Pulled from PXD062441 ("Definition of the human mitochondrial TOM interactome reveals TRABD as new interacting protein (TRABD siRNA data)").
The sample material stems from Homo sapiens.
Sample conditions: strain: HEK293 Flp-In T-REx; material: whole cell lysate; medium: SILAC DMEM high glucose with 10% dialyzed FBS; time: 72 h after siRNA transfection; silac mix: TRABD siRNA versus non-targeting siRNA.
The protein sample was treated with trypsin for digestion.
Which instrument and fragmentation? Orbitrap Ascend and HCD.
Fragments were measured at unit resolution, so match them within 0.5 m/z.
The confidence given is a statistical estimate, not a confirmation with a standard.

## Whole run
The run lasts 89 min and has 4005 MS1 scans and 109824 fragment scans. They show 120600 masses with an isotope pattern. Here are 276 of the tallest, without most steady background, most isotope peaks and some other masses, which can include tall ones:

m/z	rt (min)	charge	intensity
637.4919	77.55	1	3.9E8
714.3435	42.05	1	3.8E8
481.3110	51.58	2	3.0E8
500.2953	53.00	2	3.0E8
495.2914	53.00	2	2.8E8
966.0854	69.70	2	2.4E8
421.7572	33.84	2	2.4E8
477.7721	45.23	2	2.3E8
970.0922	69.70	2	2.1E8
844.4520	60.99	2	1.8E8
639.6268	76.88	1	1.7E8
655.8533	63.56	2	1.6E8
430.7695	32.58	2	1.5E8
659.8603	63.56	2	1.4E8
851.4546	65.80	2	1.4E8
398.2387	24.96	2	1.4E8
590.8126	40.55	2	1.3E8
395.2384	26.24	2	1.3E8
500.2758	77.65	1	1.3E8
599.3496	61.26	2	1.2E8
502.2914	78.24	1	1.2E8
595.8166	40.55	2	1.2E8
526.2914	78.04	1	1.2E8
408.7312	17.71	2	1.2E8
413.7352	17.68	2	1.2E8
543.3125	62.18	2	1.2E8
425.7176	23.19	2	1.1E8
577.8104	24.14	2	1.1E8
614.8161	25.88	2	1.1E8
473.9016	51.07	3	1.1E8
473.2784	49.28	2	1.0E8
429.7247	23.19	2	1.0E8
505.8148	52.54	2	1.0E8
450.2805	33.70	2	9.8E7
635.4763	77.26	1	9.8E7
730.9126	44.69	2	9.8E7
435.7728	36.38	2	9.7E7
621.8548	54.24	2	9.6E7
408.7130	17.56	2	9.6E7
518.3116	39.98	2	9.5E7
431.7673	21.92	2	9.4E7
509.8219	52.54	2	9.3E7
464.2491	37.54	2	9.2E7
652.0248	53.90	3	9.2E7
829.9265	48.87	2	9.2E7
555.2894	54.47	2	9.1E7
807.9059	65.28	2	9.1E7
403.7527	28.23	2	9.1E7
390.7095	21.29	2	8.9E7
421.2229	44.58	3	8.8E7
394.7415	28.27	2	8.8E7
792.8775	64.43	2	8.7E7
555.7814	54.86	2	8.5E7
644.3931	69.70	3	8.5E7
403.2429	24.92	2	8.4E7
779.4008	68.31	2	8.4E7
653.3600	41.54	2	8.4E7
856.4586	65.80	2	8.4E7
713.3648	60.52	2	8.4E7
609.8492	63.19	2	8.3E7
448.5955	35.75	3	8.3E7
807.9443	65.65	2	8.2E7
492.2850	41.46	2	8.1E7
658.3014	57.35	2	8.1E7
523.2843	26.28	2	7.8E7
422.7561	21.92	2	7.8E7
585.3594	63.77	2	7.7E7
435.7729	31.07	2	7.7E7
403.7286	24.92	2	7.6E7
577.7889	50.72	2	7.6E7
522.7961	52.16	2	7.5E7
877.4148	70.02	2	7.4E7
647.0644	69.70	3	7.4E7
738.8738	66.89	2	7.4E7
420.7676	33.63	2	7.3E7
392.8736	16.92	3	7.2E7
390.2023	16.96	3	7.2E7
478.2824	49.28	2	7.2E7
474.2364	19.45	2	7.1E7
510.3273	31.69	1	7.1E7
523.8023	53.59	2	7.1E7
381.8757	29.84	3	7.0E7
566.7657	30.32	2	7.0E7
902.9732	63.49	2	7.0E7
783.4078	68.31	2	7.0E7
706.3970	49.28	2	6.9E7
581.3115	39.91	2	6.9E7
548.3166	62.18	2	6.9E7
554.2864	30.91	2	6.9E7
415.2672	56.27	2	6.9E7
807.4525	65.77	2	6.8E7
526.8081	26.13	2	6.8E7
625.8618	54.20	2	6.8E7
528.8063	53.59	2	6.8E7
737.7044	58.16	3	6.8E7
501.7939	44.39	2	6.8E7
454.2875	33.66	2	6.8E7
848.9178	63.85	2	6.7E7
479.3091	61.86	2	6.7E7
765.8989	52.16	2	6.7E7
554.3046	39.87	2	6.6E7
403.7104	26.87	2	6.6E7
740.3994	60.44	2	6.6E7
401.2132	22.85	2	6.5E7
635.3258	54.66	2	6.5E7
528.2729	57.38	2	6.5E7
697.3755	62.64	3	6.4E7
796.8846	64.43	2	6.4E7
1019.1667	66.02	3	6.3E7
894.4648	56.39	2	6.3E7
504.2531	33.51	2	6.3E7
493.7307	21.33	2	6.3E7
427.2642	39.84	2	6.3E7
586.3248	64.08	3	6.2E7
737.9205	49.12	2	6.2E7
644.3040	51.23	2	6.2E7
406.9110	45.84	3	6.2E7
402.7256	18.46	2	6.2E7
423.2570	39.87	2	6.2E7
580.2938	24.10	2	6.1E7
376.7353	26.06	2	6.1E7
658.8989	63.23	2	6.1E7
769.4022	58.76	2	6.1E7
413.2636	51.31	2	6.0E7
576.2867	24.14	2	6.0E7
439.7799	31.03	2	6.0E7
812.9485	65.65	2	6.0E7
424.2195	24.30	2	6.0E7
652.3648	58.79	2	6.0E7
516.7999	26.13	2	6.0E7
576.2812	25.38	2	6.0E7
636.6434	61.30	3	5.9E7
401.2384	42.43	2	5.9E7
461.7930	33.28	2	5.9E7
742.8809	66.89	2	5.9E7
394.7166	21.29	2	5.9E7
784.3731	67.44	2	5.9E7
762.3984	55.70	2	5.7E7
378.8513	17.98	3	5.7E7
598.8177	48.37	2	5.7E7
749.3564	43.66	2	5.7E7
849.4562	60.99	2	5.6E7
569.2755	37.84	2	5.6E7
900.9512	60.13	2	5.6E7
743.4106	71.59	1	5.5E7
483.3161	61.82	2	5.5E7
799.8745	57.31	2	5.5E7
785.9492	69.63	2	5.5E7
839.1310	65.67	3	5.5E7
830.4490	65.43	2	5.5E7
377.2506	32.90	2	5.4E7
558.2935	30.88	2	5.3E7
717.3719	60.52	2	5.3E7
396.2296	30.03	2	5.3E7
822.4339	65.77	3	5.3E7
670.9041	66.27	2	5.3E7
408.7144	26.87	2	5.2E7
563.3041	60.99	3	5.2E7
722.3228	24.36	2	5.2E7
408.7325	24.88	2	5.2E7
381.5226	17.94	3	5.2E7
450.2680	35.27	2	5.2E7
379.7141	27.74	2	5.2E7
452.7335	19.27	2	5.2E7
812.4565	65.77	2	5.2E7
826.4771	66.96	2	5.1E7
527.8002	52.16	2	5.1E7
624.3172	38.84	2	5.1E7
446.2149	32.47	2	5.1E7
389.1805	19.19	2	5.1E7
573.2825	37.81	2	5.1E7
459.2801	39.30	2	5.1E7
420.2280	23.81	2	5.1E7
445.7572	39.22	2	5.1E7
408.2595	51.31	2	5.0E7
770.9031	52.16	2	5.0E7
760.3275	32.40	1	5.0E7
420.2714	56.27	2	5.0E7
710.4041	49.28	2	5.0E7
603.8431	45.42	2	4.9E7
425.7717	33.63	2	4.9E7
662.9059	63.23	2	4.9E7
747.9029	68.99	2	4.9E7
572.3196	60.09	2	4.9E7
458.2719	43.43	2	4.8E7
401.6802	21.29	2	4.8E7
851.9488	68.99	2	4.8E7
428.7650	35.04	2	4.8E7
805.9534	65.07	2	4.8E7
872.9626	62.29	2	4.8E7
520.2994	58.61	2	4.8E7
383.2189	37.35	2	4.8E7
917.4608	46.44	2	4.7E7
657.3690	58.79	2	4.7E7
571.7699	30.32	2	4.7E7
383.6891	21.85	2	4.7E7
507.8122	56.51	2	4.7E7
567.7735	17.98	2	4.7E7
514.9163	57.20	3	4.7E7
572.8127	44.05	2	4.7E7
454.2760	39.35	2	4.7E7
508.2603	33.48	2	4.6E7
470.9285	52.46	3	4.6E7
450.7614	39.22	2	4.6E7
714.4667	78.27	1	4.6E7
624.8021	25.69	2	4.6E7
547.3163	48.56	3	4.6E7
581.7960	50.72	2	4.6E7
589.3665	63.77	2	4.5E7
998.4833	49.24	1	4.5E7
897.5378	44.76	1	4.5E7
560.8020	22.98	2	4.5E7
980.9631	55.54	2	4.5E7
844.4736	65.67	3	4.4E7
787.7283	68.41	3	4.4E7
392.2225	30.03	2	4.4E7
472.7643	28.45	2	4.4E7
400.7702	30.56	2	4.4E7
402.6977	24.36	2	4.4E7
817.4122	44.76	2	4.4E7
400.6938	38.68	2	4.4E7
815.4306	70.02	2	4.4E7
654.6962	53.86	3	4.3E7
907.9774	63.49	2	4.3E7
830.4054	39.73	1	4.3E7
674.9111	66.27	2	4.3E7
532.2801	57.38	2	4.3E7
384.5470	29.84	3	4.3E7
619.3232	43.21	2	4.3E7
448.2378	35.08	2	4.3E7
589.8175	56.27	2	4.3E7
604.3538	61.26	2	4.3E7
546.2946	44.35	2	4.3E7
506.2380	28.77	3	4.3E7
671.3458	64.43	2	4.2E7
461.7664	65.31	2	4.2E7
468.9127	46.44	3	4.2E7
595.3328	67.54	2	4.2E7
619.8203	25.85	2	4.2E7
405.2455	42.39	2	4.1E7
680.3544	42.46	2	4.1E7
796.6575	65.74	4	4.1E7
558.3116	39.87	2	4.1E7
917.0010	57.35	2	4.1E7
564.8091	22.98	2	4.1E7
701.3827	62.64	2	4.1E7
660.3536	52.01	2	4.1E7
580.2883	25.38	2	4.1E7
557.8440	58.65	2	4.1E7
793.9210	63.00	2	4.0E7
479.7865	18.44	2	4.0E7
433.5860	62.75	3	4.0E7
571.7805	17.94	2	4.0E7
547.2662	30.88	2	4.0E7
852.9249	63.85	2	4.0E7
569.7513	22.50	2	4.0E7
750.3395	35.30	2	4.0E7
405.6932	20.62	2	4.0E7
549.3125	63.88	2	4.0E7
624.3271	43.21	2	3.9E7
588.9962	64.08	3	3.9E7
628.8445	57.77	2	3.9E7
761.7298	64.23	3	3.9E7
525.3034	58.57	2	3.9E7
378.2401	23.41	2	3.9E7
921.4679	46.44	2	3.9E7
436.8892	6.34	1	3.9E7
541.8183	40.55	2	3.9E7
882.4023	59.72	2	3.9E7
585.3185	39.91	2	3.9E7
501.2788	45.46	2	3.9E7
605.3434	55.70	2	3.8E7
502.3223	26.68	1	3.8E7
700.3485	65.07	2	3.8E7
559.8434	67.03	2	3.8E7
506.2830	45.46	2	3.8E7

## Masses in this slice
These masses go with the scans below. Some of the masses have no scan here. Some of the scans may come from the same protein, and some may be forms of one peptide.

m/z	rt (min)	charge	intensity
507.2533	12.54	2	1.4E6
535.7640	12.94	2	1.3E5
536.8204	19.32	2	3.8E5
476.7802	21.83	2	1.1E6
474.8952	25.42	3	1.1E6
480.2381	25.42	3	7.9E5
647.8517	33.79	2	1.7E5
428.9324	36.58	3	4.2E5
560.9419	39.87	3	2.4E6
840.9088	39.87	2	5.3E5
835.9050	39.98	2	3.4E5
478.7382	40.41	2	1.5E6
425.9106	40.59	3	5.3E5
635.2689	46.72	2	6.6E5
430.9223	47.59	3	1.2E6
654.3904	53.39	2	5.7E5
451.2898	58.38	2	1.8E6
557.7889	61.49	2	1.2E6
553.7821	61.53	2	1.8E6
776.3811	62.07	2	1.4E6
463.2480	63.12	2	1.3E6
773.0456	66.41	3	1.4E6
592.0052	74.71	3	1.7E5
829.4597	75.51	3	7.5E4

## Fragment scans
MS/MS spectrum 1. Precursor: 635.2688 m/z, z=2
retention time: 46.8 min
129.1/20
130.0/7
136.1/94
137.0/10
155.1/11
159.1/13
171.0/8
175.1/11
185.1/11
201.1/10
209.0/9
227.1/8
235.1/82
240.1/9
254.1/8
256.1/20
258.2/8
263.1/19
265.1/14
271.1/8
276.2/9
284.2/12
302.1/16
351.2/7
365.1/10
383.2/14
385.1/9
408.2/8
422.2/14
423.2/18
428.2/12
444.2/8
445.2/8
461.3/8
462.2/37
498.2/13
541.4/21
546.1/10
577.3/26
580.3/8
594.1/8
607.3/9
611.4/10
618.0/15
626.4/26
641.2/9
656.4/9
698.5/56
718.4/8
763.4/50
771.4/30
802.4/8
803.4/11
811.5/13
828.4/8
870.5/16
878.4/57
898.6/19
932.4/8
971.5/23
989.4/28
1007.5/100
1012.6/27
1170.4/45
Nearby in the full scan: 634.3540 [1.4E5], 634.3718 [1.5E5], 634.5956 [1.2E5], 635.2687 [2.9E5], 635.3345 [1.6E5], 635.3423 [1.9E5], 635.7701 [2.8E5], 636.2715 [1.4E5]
Best match: VYEDWDC(+57.02)FK(+8.01)
Chance of being right: 99%
Next best: none in contention
Labelled peaks: imm. Y (136.1), y(1) (155.1), imm. W (159.1), a(2) (235.1), b(2) (263.1), y(2)-H2O (284.2), y(2) (302.1), y(3)-H2O (444.2), y(3)-NH3 (445.2), y(3) (462.2), y(4) (577.3), prec-H2O^2 (626.4), y(5) (763.4), y(6) (878.4), y(7)-H2O (989.4), y(7) (1007.5), y(8) (1170.4)

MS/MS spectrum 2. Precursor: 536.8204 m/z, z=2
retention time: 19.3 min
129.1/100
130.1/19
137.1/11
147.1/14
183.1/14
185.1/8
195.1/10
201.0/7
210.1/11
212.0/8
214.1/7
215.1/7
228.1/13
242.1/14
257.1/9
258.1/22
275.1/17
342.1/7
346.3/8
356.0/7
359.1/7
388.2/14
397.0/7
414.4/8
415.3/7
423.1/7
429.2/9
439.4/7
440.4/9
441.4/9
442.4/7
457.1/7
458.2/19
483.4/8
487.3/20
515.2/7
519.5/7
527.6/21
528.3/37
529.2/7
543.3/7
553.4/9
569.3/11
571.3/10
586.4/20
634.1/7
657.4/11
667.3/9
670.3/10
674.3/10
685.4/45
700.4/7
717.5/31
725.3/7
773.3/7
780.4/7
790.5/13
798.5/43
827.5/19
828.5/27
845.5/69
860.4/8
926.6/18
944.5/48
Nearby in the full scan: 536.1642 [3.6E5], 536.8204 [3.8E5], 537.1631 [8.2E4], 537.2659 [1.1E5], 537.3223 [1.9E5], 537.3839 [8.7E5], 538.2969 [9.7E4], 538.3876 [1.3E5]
Best match: KVQTEVLQK
Chance of being right: 99%
Next best: none in contention
Labelled peaks: y(1)-H2O (129.1), y(1) (147.1), b(2)-H2O (210.1), b(2) (228.1), y(2)-H2O (257.1), y(2)-NH3 (258.1), y(2) (275.1), y(3) (388.2), b(4)-H2O (439.4), b(4)-NH3 (440.4), y(4) (487.3), prec-H2O^2 (528.3), b(5)-NH3 (569.3), b(5) (586.4), b(6) (685.4), y(6)-NH3 (700.4), y(6) (717.5), b(7)-H2O (780.4), b(7) (798.5), y(7)-H2O (827.5), y(7)-NH3 (828.5), y(7) (845.5), b(8) (926.6), y(8) (944.5)

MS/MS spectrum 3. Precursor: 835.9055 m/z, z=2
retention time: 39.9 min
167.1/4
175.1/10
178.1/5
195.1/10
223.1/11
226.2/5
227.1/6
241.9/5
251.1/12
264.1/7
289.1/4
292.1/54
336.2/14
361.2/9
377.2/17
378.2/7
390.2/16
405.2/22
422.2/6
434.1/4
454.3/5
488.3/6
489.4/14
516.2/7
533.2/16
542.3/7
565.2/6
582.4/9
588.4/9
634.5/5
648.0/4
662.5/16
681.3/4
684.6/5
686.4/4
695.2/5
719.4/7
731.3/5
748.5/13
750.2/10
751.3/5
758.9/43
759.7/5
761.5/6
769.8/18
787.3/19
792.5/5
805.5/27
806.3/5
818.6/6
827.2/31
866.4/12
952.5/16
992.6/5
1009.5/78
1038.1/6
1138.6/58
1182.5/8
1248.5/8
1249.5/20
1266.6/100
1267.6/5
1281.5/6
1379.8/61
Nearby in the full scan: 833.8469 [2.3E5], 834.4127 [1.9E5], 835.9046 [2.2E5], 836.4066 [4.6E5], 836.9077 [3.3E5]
Best match: PGHLQEGFGC(+57.02)VVTNR
Chance of being right: 99%
Next best: none in contention
Labelled peaks: y(1) (175.1), a(3) (264.1), y(2) (289.1), b(3) (292.1), a(4) (377.2), y(3) (390.2), b(4) (405.2), y(4) (489.4), b(5)-NH3 (516.2), b(5) (533.2), b(10)^2 (542.3), y(5) (588.4), b(6) (662.5), y(12)-H2O^2 (681.3), b(7) (719.4), y(6)-NH3 (731.3), y(6) (748.5), y(13)^2 (758.9), y(14)^2 or y(7)-H2O (787.3), y(7) (805.5), y(7) iso1 (806.3), prec-H2O^2 (827.2), b(8) (866.4), y(8) (952.5), y(9)-NH3 (992.6), y(9) (1009.5), y(10) (1138.6), b(11) (1182.5), y(11)-H2O (1248.5), y(11)-NH3 (1249.5), y(11) (1266.6), y(11) iso1 (1267.6), b(12) (1281.5), y(12) (1379.8)

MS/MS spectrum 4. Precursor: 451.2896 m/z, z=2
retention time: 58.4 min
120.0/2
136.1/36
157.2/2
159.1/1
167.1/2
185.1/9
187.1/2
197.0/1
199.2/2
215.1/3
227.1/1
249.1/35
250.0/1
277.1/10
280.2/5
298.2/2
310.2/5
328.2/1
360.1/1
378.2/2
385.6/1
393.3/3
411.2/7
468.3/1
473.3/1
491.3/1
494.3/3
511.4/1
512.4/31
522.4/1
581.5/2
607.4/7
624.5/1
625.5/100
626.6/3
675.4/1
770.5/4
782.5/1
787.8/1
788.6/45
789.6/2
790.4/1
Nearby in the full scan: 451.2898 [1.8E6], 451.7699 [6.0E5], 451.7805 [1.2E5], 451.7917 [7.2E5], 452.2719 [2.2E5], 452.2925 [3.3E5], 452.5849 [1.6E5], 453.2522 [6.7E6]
Best match: IYLTLLR(+10.01)
Chance of being right: 98%
Next best: none in contention
Labelled peaks: imm. Y (136.1), y(1)-H2O (167.1), y(1) (185.1), a(2) (249.1), b(2) (277.1), y(2)-H2O (280.2), y(2) (298.2), y(3)-H2O (393.3), y(3) (411.2), y(4)-H2O (494.3), y(4) (512.4), y(5)-H2O (607.4), y(5) (625.5), y(5) iso1 (626.6), y(6)-H2O (770.5), y(6) (788.6), y(6) iso1 (789.6)

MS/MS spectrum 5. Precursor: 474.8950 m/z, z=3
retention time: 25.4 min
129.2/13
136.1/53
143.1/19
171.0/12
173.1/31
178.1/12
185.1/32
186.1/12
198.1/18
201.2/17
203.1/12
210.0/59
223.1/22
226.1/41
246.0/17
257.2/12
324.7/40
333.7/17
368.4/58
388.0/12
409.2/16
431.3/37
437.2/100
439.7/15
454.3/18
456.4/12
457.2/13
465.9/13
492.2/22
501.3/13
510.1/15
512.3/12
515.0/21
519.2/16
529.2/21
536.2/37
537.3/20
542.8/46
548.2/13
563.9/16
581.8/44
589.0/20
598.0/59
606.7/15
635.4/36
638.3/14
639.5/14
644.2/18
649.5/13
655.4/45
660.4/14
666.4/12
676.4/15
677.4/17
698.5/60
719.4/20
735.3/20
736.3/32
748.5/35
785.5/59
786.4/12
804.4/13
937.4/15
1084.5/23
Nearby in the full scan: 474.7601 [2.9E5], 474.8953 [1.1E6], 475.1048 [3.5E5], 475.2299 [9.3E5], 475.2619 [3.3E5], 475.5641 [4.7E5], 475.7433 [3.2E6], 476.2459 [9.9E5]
Best match: LPQTSDDEKKDF
Chance of being right: 99%
Next best: none in contention
Labelled peaks: y(5)^2 (333.7), y(3) (409.2), y(11)^3 (437.2), y(8)^2 (492.2), y(4)-H2O (519.2), y(9)^2 (542.8), y(10)^2 (606.7), y(11)^2 (655.4), y(5) (666.4), y(9) (1084.5)

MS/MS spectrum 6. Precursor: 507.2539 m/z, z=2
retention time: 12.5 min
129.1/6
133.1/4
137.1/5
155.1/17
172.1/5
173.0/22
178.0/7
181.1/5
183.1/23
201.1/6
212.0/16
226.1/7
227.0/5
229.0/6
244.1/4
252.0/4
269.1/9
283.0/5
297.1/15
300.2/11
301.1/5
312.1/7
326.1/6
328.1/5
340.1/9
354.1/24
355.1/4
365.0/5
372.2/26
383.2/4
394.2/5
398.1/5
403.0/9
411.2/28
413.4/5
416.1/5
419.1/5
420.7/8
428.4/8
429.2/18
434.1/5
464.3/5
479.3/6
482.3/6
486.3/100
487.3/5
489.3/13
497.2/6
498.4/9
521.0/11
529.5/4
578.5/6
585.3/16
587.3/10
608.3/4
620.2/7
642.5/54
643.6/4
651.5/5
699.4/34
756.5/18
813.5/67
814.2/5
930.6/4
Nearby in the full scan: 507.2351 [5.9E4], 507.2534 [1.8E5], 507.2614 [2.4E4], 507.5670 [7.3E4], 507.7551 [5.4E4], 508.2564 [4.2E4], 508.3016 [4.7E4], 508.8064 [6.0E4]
Best match: EAGGGGVGGPGAK
Chance of being right: 99%
Next best: none in contention
Labelled peaks: b(2)-H2O (183.1), b(2) (201.1), b(4)-H2O (297.1), b(5) or y(4) (372.2), b(6)-H2O or y(5)-H2O (411.2), b(6) or y(5) (429.2), y(6) (486.3), y(6) iso1 (487.3), prec-H2O^2 (498.4), b(8) or y(7) (585.3), y(8) (642.5), y(8) iso1 (643.6), y(9) (699.4), y(10) (756.5), y(11) (813.5)

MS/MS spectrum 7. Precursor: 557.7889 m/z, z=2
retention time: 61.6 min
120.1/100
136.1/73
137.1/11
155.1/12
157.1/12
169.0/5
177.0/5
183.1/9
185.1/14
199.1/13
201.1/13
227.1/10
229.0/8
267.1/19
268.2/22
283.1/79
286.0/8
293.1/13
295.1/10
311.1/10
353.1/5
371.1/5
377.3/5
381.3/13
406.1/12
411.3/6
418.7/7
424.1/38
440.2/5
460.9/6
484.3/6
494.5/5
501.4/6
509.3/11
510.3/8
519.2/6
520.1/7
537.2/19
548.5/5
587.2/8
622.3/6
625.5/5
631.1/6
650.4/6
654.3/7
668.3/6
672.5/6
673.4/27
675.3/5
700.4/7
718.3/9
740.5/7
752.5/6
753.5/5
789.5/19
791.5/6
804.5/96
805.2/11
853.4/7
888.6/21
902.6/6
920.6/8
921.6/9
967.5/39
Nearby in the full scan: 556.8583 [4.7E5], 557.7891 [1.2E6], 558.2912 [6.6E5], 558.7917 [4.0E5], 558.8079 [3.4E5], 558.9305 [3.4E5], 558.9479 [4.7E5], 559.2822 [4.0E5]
Best match: FYMYEILK(+8.01)
Chance of being right: 65%
Next best: FYMYELLK(+8.01) [35%]
I/L variants: identical fragment masses.
Labelled peaks (best match): imm. Y (136.1), y(1) (155.1), y(2) (268.2), a(2) (283.1), b(2)-H2O (293.1), b(2) (311.1), y(3) (381.3), b(3)-H2O (424.1), y(7)^2 (484.3), y(4) (510.3), b(4)-H2O (587.2), y(5) (673.4), y(6) (804.5), y(7) (967.5)

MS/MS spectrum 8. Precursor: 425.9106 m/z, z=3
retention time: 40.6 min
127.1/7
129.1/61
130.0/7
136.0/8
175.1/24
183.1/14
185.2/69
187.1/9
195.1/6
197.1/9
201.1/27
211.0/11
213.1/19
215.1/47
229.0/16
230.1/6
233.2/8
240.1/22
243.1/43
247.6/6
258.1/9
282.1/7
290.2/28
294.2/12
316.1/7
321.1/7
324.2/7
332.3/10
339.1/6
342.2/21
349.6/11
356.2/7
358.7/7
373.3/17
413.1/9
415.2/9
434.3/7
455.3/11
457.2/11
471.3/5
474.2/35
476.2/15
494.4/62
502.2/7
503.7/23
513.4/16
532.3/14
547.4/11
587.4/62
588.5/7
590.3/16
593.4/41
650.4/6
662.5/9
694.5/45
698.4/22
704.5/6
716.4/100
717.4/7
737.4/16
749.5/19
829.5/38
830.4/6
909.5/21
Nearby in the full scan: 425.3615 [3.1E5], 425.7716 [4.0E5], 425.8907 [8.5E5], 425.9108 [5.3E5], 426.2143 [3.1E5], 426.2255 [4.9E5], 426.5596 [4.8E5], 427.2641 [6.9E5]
Best match: VLGPC(+57.02)SDILK(+8.01)R(+10.01)
Chance of being right: 99%
Next best: none in contention
Labelled peaks: y(1) (185.2), b(2) (213.1), y(2) (321.1), b(7)-H2O^2 (356.2), y(3) (434.3), y(7)^2 (455.3), y(8)^2 (503.7), y(9)^2 (532.3), y(4) (547.4), y(5) (662.5), y(6) (749.5), y(7) (909.5)

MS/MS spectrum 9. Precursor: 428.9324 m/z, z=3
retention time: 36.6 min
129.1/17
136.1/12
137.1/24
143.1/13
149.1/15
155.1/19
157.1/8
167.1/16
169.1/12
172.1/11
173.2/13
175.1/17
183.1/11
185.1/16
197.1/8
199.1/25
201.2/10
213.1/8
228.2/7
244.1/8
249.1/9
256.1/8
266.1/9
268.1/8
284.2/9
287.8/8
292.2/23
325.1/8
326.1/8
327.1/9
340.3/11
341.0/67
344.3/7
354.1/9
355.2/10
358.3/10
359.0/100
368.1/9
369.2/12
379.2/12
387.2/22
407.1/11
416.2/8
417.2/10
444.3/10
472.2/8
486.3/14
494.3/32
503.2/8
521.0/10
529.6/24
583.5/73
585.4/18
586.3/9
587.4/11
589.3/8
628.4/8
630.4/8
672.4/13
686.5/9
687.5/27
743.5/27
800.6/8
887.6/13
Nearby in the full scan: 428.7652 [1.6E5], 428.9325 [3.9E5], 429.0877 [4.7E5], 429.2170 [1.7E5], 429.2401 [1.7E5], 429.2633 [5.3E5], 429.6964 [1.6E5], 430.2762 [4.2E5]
Best match: LIGNSLGK(+8.01)PLEK(+8.01)
Chance of being right: 99%
Next best: none in contention
Labelled peaks: y(1)-H2O (137.1), y(1) (155.1), a(2) or y(3)^2 (199.1), y(2) or b(3) (284.2), y(6)^2 (344.3), y(3)-H2O (379.2), y(8)^2 (444.3), y(4) (494.3), y(5) (630.4), y(6) (687.5), y(7) (800.6), y(8) (887.6)

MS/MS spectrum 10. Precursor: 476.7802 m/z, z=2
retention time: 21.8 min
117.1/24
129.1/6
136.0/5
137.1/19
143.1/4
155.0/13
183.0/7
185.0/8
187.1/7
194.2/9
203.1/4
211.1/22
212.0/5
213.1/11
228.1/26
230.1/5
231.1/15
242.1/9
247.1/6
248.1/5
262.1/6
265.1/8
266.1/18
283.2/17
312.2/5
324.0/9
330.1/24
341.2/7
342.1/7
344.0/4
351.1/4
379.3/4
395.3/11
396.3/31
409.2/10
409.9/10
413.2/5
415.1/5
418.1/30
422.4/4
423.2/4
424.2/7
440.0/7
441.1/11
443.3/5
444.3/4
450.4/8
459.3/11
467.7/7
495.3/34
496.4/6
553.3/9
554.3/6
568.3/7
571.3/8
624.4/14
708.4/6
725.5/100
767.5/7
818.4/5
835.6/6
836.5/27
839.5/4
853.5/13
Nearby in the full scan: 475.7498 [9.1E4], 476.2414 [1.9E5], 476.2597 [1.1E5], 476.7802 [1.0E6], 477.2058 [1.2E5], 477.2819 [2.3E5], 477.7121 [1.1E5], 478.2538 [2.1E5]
Best match: VQTEVLQK(+8.01)
Chance of being right: 99%
Next best: none in contention
Labelled peaks: y(1)-H2O (137.1), y(1) (155.0), b(2)-NH3 (211.1), b(2) (228.1), y(2)-H2O (265.1), y(2)-NH3 (266.1), y(2) (283.2), b(3)-NH3 (312.2), y(3)-NH3 (379.3), y(3) (396.3), b(4)-NH3 (441.1), prec-H2O^2 (467.7), y(4) (495.3), y(4) iso1 (496.4), y(5) (624.4), y(6)-NH3 (708.4), y(6) (725.5), y(7)-NH3 (836.5), y(7) (853.5)

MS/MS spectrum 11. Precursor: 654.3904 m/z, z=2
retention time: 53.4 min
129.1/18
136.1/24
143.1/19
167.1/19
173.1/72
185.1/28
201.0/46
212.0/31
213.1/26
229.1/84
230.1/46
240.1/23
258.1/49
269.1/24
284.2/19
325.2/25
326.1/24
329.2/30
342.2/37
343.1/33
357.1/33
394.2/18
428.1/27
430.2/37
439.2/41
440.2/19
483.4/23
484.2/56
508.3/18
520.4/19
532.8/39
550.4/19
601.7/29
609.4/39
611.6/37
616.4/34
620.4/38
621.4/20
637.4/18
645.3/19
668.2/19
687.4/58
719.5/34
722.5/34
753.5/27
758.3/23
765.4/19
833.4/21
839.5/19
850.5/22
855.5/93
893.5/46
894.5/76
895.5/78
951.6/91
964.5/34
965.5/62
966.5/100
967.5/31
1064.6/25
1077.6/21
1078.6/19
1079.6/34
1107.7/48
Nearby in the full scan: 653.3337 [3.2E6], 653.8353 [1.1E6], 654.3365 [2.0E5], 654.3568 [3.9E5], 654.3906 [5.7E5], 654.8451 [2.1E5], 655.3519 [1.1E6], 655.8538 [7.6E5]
Best match: SLGVTQLAVAVNK(+8.01)
Chance of being right: 99%
Next best: none in contention
Labelled peaks: a(2) (173.1), b(2) (201.0), b(3)-H2O (240.1), b(3) (258.1), y(2) (269.1), a(4) (329.2), b(4) (357.1), a(5) (430.2), y(4) (439.2), y(5)-H2O (520.4), y(6) (609.4), prec-H2O^2 (645.3), y(7) (722.5), b(8)-NH3 (753.5), y(8) (850.5), y(9) (951.6), y(11) (1107.7)

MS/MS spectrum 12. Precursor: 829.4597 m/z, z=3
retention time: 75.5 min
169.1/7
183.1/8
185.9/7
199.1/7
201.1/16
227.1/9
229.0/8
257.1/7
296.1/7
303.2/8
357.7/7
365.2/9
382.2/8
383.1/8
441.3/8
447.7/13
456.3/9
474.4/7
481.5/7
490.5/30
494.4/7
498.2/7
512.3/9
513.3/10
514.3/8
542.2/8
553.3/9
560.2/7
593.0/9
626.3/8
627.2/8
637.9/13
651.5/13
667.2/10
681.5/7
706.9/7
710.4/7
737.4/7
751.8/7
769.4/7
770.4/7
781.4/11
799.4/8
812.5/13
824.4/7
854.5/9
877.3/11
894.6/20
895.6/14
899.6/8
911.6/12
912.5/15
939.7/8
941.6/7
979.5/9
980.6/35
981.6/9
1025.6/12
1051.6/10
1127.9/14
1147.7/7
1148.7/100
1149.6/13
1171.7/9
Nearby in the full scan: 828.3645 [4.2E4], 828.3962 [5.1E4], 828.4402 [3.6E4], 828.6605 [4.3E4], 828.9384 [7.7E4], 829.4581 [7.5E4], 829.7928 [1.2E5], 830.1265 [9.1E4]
Best match: NAAQELATLLLSLPAPASVQQQSK(+8.01)
Chance of being right: 99%
Next best: none in contention
Labelled peaks: b(2)-NH3 (169.1), y(3)^2 (185.9), b(3) (257.1), b(10)^2 (513.3), y(5) (626.3), b(8)-H2O (781.4), b(8) (799.4), y(7) (812.5), b(9) (912.5), y(9) (980.6), y(9) iso1 (981.6), b(10) (1025.6), y(10) (1051.6), y(11) (1148.7), y(11) iso1 (1149.6)

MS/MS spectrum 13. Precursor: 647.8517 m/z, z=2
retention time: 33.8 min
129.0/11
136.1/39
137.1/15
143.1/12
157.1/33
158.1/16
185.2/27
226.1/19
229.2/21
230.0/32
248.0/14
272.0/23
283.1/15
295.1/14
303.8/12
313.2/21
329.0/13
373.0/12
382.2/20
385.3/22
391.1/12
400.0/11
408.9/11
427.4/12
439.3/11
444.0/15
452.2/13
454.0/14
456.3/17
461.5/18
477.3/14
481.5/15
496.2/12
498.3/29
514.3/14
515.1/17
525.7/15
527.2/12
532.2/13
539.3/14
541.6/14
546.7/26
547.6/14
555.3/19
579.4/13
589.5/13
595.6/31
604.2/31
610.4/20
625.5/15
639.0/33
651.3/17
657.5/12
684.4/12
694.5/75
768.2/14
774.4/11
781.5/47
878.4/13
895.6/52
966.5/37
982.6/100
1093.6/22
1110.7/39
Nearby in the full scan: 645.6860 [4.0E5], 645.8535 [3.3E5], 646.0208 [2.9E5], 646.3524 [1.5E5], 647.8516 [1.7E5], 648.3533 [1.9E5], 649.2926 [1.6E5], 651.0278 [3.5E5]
Best match: SPQSNSPVLLSR(+10.01)
Chance of being right: 99%
Next best: none in contention
Labelled peaks: a(2) (157.1), y(1) or b(2) (185.2), b(3)-H2O (295.1), b(3) (313.2), b(4)-H2O (382.2), y(3) (385.3), y(4) (498.3), b(5) (514.3), y(5)-H2O (579.4), y(11)^2 (604.2), prec-H2O^2 (639.0), y(6) (694.5), y(7) (781.5), y(8) (895.6), y(9) (982.6), b(11)-NH3 or y(10)-NH3 (1093.6), y(10) (1110.7)

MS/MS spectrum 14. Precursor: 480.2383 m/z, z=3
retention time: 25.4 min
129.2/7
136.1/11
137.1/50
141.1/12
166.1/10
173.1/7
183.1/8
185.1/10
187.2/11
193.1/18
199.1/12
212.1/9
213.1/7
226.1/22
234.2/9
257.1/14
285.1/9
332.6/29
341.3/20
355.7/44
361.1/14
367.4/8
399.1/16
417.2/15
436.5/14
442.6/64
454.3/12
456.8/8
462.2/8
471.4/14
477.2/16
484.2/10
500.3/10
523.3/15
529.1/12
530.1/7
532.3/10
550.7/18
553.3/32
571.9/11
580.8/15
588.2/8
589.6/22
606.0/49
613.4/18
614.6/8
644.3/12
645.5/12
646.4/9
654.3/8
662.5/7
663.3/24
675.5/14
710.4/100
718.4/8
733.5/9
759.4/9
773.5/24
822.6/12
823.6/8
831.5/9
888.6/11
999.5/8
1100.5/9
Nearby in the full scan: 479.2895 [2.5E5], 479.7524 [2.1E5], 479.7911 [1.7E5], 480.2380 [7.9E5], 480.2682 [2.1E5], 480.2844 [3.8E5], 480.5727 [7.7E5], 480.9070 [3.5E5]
Relative to scan 5, the neutral mass is about 16.03 Da heavier. Moved by the same mass, divided by the ion's charge: scan 5's y(8)^2 to 500.3, y(9) to 1100.5, y(9)^2 to 550.7, y(11)^2 to 663.3, y(11)^3 to 442.6.
Best match: LPQTSDDEK(+8.01)K(+8.01)DF
Chance of being right: 99%
Next best: none in contention
Labelled peaks: y(1) (166.1), a(2) (183.1), b(2)-H2O (193.1), y(6)^2 or y(3)-H2O (399.1), y(3) (417.2), y(11)^3 (442.6), y(7)^2 (456.8), y(8)^2 (500.3), y(9)^2 (550.7), y(4) (553.3), y(10)-H2O^2 (606.0), y(11)-H2O^2 (654.3), y(11)^2 (663.3), y(8) (999.5), y(9) (1100.5)

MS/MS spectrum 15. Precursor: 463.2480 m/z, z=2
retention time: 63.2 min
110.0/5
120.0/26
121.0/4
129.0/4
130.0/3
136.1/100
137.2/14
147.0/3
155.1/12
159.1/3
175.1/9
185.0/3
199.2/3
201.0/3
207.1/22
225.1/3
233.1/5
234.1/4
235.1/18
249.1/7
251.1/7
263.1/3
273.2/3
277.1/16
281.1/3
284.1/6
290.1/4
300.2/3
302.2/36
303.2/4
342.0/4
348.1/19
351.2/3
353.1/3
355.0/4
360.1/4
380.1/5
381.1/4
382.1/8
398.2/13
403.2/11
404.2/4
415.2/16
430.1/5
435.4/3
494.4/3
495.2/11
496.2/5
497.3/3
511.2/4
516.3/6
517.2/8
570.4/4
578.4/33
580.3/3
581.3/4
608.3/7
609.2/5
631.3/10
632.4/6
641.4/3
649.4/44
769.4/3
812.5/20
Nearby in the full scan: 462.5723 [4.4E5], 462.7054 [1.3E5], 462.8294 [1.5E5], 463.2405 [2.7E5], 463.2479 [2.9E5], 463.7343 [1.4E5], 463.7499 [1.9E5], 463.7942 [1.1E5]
Best match: SYPYLFK(+8.01)
Chance of being right: 98%
Next best: none in contention
Labelled peaks: imm. F (120.0), imm. Y (136.1), y(1) (155.1), b(2)-H2O (233.1), b(2) (251.1), y(2)-H2O (284.1), y(2) (302.2), b(3) (348.1), y(3)-NH3 (398.2), y(3) (415.2), b(4) (511.2), y(4) (578.4)

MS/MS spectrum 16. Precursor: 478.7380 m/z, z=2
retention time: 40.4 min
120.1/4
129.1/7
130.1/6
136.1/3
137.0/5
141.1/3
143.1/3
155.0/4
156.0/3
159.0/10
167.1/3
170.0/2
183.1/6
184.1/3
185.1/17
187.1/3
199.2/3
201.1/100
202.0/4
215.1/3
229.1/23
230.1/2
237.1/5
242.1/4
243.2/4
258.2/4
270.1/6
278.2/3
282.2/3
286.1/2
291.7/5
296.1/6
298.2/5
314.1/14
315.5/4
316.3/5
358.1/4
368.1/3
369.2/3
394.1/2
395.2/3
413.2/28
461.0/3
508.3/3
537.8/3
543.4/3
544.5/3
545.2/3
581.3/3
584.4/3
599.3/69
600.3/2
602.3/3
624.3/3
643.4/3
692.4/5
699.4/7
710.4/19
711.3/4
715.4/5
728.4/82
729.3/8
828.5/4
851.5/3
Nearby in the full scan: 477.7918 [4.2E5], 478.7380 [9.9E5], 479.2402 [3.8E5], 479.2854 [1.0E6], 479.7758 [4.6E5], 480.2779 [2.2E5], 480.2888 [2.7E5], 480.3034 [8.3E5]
Best match: DLEWVER(+10.01)
Chance of being right: 99%
Next best: none in contention
Labelled peaks: imm. W (159.0), y(1)-H2O (167.1), y(1) (185.1), a(2) (201.1), b(2) (229.1), y(2) (314.1), b(3) (358.1), y(3) (413.2), y(4)-H2O (581.3), y(4) (599.3), y(4) iso1 (600.3), b(5) (643.4), y(5)-H2O (710.4), y(5) (728.4), y(5) iso1 (729.3)

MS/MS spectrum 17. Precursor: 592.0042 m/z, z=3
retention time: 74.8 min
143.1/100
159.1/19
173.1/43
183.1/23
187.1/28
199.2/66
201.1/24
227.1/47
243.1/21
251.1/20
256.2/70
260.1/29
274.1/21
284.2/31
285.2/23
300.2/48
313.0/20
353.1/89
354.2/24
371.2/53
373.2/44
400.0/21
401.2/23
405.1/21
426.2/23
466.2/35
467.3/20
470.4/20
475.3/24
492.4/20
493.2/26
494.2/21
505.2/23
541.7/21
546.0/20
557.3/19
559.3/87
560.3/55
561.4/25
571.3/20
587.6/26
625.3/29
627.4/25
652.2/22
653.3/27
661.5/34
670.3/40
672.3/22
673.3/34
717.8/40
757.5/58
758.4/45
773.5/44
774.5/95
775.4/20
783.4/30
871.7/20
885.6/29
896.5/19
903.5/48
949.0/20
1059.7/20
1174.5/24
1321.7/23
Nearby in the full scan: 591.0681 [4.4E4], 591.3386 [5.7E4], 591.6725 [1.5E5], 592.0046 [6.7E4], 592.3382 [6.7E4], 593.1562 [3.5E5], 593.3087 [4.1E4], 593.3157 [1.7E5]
Best match: LLLIFDYLLHQYSK(+8.01)
Chance of being right: 99%
Next best: none in contention
Labelled peaks: a(2) (199.2), b(2) (227.1), y(3) (405.1), y(9)^2 (587.6), y(5)-NH3 (653.3), y(10)^2 (661.5), y(5) (670.3), y(11)^2 (717.8), y(12)^2 (774.5), y(6) (783.4), y(7) (896.5), y(8) (1059.7), y(9) (1174.5), y(10) (1321.7)

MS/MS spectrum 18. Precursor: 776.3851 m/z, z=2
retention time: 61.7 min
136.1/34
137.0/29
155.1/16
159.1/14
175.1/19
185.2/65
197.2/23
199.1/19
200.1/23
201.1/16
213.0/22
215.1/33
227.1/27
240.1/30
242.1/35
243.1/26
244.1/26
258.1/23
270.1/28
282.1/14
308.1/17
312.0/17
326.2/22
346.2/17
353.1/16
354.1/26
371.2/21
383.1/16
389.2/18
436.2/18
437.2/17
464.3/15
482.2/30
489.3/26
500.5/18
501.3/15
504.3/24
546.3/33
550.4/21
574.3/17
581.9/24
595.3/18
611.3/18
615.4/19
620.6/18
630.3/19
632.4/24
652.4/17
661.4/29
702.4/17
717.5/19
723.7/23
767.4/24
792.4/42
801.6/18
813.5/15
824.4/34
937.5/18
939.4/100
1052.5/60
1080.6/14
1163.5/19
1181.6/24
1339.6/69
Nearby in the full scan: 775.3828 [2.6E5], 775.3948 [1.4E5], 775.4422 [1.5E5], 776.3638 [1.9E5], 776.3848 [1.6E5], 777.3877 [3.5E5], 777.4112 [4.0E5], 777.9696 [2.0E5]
Best match: VLGTEDLYDYIDK(+8.01)
Chance of being right: 99%
Next best: none in contention
Labelled peaks: imm. Y (136.1), y(1) (155.1), a(2) (185.2), b(2) (213.0), a(3) (242.1), y(2) or b(3) (270.1), b(4) (371.2), y(3) (383.1), b(5)-H2O (482.2), y(4) (546.3), b(6) (615.4), y(5) (661.4), prec-H2O^2 (767.4), y(6) (824.4), y(7) (937.5), y(8) (1052.5), y(9) (1181.6), y(11) (1339.6)

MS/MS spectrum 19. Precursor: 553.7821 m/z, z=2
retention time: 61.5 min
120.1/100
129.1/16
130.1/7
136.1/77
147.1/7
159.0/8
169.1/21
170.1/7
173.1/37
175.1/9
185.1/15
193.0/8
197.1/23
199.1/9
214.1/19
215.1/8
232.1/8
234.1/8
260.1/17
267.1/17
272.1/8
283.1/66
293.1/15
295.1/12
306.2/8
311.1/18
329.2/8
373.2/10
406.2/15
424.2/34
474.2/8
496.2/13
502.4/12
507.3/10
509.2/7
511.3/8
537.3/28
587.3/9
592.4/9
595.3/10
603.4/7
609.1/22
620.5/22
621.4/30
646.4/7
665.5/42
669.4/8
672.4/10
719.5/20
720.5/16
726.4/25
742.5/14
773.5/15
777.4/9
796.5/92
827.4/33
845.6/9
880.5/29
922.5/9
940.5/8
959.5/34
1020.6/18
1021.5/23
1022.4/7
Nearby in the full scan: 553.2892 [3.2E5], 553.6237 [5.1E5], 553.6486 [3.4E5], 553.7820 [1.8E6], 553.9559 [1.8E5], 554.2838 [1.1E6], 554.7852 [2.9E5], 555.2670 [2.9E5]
Best match: FYMYEILK
Chance of being right: 50%
Next best: FYMYELLK [50%]
I/L variants: identical fragment masses.
Labelled peaks (best match): y(1)-H2O (129.1), imm. Y (136.1), y(1) (147.1), y(2) (260.1), a(2) (283.1), b(2)-H2O (293.1), b(2) (311.1), y(3) (373.2), b(3)-H2O (424.2), y(4) (502.4), b(4)-H2O (587.3), y(5) (665.5), y(6) (796.5), y(7) (959.5)

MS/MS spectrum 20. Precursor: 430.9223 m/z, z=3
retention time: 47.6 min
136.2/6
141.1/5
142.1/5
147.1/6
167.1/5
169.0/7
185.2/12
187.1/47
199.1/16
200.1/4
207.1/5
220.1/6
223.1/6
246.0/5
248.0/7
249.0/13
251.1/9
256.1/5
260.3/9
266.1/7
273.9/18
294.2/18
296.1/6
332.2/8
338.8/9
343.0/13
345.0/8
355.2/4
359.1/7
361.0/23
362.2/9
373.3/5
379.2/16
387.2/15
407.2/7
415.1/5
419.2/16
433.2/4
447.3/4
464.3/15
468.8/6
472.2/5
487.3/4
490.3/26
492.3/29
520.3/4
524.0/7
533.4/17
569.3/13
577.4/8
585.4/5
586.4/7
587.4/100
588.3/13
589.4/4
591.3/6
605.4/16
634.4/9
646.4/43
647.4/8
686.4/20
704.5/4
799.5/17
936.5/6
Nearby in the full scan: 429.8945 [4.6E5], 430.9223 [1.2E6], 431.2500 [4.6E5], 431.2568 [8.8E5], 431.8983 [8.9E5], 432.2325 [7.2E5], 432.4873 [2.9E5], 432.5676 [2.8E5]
Best match: IIQHLVPASFR(+10.01)
Chance of being right: 99%
Next best: none in contention
Labelled peaks: y(1) (185.2), y(5)^2 or b(5)-H2O^2 (294.2), y(2) (332.2), b(3) (355.2), y(3) (419.2), a(4) (464.3), y(8)^2 (468.8), y(4)-H2O (472.2), y(4) (490.3), b(4) (492.3), y(5)-H2O (569.3), y(5) (587.4), y(5) iso1 (588.3), b(5) (605.4), y(6) (686.4), b(6) (704.5), y(7) (799.5), y(8) (936.5)

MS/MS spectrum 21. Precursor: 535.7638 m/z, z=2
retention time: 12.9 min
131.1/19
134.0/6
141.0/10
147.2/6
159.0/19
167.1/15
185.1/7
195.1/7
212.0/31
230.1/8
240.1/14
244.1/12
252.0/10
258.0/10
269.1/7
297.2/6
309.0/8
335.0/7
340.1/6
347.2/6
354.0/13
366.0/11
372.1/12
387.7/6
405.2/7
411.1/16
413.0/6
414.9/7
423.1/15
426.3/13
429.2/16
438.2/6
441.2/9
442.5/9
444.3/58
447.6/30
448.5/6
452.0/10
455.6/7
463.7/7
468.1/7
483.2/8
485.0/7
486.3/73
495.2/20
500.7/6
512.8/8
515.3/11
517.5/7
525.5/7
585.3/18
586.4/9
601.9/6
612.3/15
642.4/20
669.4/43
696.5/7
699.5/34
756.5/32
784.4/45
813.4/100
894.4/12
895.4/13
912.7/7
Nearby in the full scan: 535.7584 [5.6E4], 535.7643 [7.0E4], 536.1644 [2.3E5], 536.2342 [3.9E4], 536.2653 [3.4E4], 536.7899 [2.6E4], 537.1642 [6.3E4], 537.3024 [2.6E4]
Against scan 6, this peptide measures about 57.02 Da heavier. Recurring here: that scan's y(6), y(9), y(10) and y(11). Moved by the same mass: scan 6's b(2) to 258.0.
Best match: (+57.02)-EAGGGGVGGPGAK
Chance of being right: 55%
Next best: E(+57.02)AGGGGVGGPGAK [20%]
The doubt is over which residue is modified.
Labelled peaks (best match): y(1) (147.2), a(1) (159.0), a(2) (230.1), b(2)-H2O (240.1), b(2) (258.0), b(3)-H2O (297.2), b(4) or y(4) (372.1), b(5)-H2O (411.1), b(5) or y(5) (429.2), b(6)-H2O (468.1), y(6) (486.3), b(7) or y(7) (585.3), y(8) or b(8) (642.4), y(9) (699.5), y(10) (756.5), y(11) (813.4)

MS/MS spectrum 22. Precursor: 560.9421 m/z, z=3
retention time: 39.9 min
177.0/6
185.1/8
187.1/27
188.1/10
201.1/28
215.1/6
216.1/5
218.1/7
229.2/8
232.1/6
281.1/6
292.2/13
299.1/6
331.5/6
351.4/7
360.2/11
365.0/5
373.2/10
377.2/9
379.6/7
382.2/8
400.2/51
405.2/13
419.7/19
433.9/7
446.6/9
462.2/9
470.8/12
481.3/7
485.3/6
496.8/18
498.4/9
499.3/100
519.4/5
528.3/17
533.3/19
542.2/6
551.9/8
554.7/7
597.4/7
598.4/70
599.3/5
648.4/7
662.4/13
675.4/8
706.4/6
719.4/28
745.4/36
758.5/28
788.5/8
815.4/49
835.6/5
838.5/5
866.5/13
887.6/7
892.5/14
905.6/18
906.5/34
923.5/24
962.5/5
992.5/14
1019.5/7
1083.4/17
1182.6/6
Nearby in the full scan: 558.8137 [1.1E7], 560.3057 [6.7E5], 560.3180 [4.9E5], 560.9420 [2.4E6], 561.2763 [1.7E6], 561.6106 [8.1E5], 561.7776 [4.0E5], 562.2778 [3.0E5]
Against scan 3, this peptide measures about 10.01 Da heavier. The peaks in common include that scan's b(3), b(4), b(5), b(6), b(7), b(8), b(10)^2 and b(11). Shifted by that mass: that scan's y(1) to 185.1, y(2) to 299.1, y(3) to 400.2, y(4) to 499.3, y(5) to 598.4.
Best match: PGHLQEGFGC(+57.02)VVTNR(+10.01)
Chance of being right: 99%
Next best: none in contention
Labelled peaks: y(1) (185.1), y(2)-H2O (281.1), b(3) (292.2), y(2) (299.1), b(7)^2 (360.2), a(4) (377.2), y(6)^2 (379.6), y(3)-H2O (382.2), y(3) (400.2), b(4) (405.2), b(8)^2 (433.9), b(9)^2 (462.2), y(4)-H2O (481.3), y(4) (499.3), b(5) (533.3), b(10)^2 (542.2), y(5) (598.4), y(5) iso1 (599.3), b(6) (662.4), b(7) (719.4), y(6) (758.5), y(7) (815.4), b(8) (866.5), b(9) (923.5), y(8) (962.5), y(9) (1019.5), b(10) (1083.4), b(11) (1182.6)

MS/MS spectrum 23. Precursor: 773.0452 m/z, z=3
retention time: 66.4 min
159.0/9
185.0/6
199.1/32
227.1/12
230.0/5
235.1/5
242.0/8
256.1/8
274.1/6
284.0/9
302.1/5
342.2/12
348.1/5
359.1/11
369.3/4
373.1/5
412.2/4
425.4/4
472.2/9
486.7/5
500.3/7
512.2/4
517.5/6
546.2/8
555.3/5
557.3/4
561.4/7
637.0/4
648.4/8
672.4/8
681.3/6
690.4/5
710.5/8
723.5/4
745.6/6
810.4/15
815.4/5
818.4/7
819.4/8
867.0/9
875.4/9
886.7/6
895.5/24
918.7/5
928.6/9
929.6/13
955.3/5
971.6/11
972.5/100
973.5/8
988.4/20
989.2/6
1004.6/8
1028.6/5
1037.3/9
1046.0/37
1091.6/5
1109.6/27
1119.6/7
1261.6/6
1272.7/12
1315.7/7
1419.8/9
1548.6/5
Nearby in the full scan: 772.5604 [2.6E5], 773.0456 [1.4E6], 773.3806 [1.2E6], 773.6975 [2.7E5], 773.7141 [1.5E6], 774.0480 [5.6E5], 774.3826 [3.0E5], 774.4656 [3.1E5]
Best match: LIDWGLAEFYHPGQEYNVR(+10.01)
Chance of being right: 99%
Next best: none in contention
Labelled peaks: imm. W (159.0), y(1) (185.0), a(2) (199.1), b(2) (227.1), y(2) (284.0), b(3) (342.2), y(8)^2 (486.7), a(4) (500.3), y(9)-H2O^2 (546.2), y(9)^2 (555.3), a(5) (557.3), y(4) (561.4), y(10)^2 (637.0), y(5)-H2O (672.4), y(5) (690.4), y(11)^2 (710.5), y(13)^2 (810.4), y(6) (818.4), y(14)^2 (867.0), y(7) (875.4), y(15)^2 (895.5), y(8) (972.5), y(8) iso1 (973.5), y(16)^2 (988.4), y(17)-H2O^2 (1037.3), y(17)^2 (1046.0), y(9)-H2O (1091.6), y(9) (1109.6), y(10) (1272.7), y(11) (1419.8), y(12) (1548.6)

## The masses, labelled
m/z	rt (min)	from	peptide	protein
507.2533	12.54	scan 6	EAGGGGVGGPGAK	SERBP1
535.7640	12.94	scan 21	(+57.02)-EAGGGGVGGPGAK (uncertain)	SERBP1, if the peptide is right
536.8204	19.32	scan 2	KVQTEVLQK	EBNA1BP2
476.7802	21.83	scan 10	VQTEVLQK(+8.01)	EBNA1BP2
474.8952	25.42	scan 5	LPQTSDDEKKDF	SLIRP
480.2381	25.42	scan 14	LPQTSDDEK(+8.01)K(+8.01)DF	SLIRP
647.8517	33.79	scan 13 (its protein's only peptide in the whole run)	SPQSNSPVLLSR(+10.01)	HMCES (rests on one peptide)
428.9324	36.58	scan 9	LIGNSLGK(+8.01)PLEK(+8.01)	RAB3GAP1
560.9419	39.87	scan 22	PGHLQEGFGC(+57.02)VVTNR(+10.01)	SERBP1
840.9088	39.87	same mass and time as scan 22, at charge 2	PGHLQEGFGC(+57.02)VVTNR(+10.01)	SERBP1
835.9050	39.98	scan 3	PGHLQEGFGC(+57.02)VVTNR	SERBP1
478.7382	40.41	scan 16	DLEWVER(+10.01)	EBNA1BP2
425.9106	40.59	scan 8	VLGPC(+57.02)SDILK(+8.01)R(+10.01)	PRKAR1A
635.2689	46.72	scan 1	VYEDWDC(+57.02)FK(+8.01)	MCMBP
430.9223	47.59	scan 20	IIQHLVPASFR(+10.01)	MCMBP
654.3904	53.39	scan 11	SLGVTQLAVAVNK(+8.01)	HBS1L
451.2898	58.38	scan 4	IYLTLLR(+10.01)	MCMBP (or a close relative)
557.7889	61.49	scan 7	FYMYEILK(+8.01) (I or L uncertain)	CSNK2A1 (or a close relative)
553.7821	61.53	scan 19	FYMYEILK (I or L uncertain)	CSNK2A1 (or a close relative)
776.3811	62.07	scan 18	VLGTEDLYDYIDK(+8.01)	CSNK2A1
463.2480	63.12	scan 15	SYPYLFK(+8.01)	SMG1
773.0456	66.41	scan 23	LIDWGLAEFYHPGQEYNVR(+10.01)	CSNK2A1 (or a close relative)
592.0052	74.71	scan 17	LLLIFDYLLHQYSK(+8.01)	UBR4
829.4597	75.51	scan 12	NAAQELATLLLSLPAPASVQQQSK(+8.01)	UBR4

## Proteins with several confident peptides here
- Scans 1, 4 and 20: 3 peptides of Mini-chromosome maintenance complex-binding protein (MCMBP, Q9BTE3). These scans cover residues 243-251, 409-419 and 553-559 of its 642 residues. 1 of the peptides could also come from a close relative.
- Scans 2, 10 and 16: 3 peptides of Probable rRNA-processing protein EBP2 (EBNA1BP2, Q99848). These scans cover residues 63-69 and 179-187 of its 306 residues.
- Scans 3, 6 and 22: 2 peptides of SERPINE1 mRNA-binding protein 1 (SERBP1, Q8NC51). These scans cover residues 2-16 and 40-52 of its 408 residues. Scan 21 may belong here too.
- Scans 7, 18, 19 and 23: 3 peptides of Casein kinase II subunit alpha (CSNK2A1, P68400). These scans cover residues 135-142, 173-191 and 248-260 of its 391 residues. 2 of the peptides could also come from a close relative.
- Scans 12 and 17: 2 peptides of E3 ubiquitin-protein ligase UBR4 (UBR4, Q5T4S7). These scans cover residues 858-871 and 2503-2526 of its 5183 residues.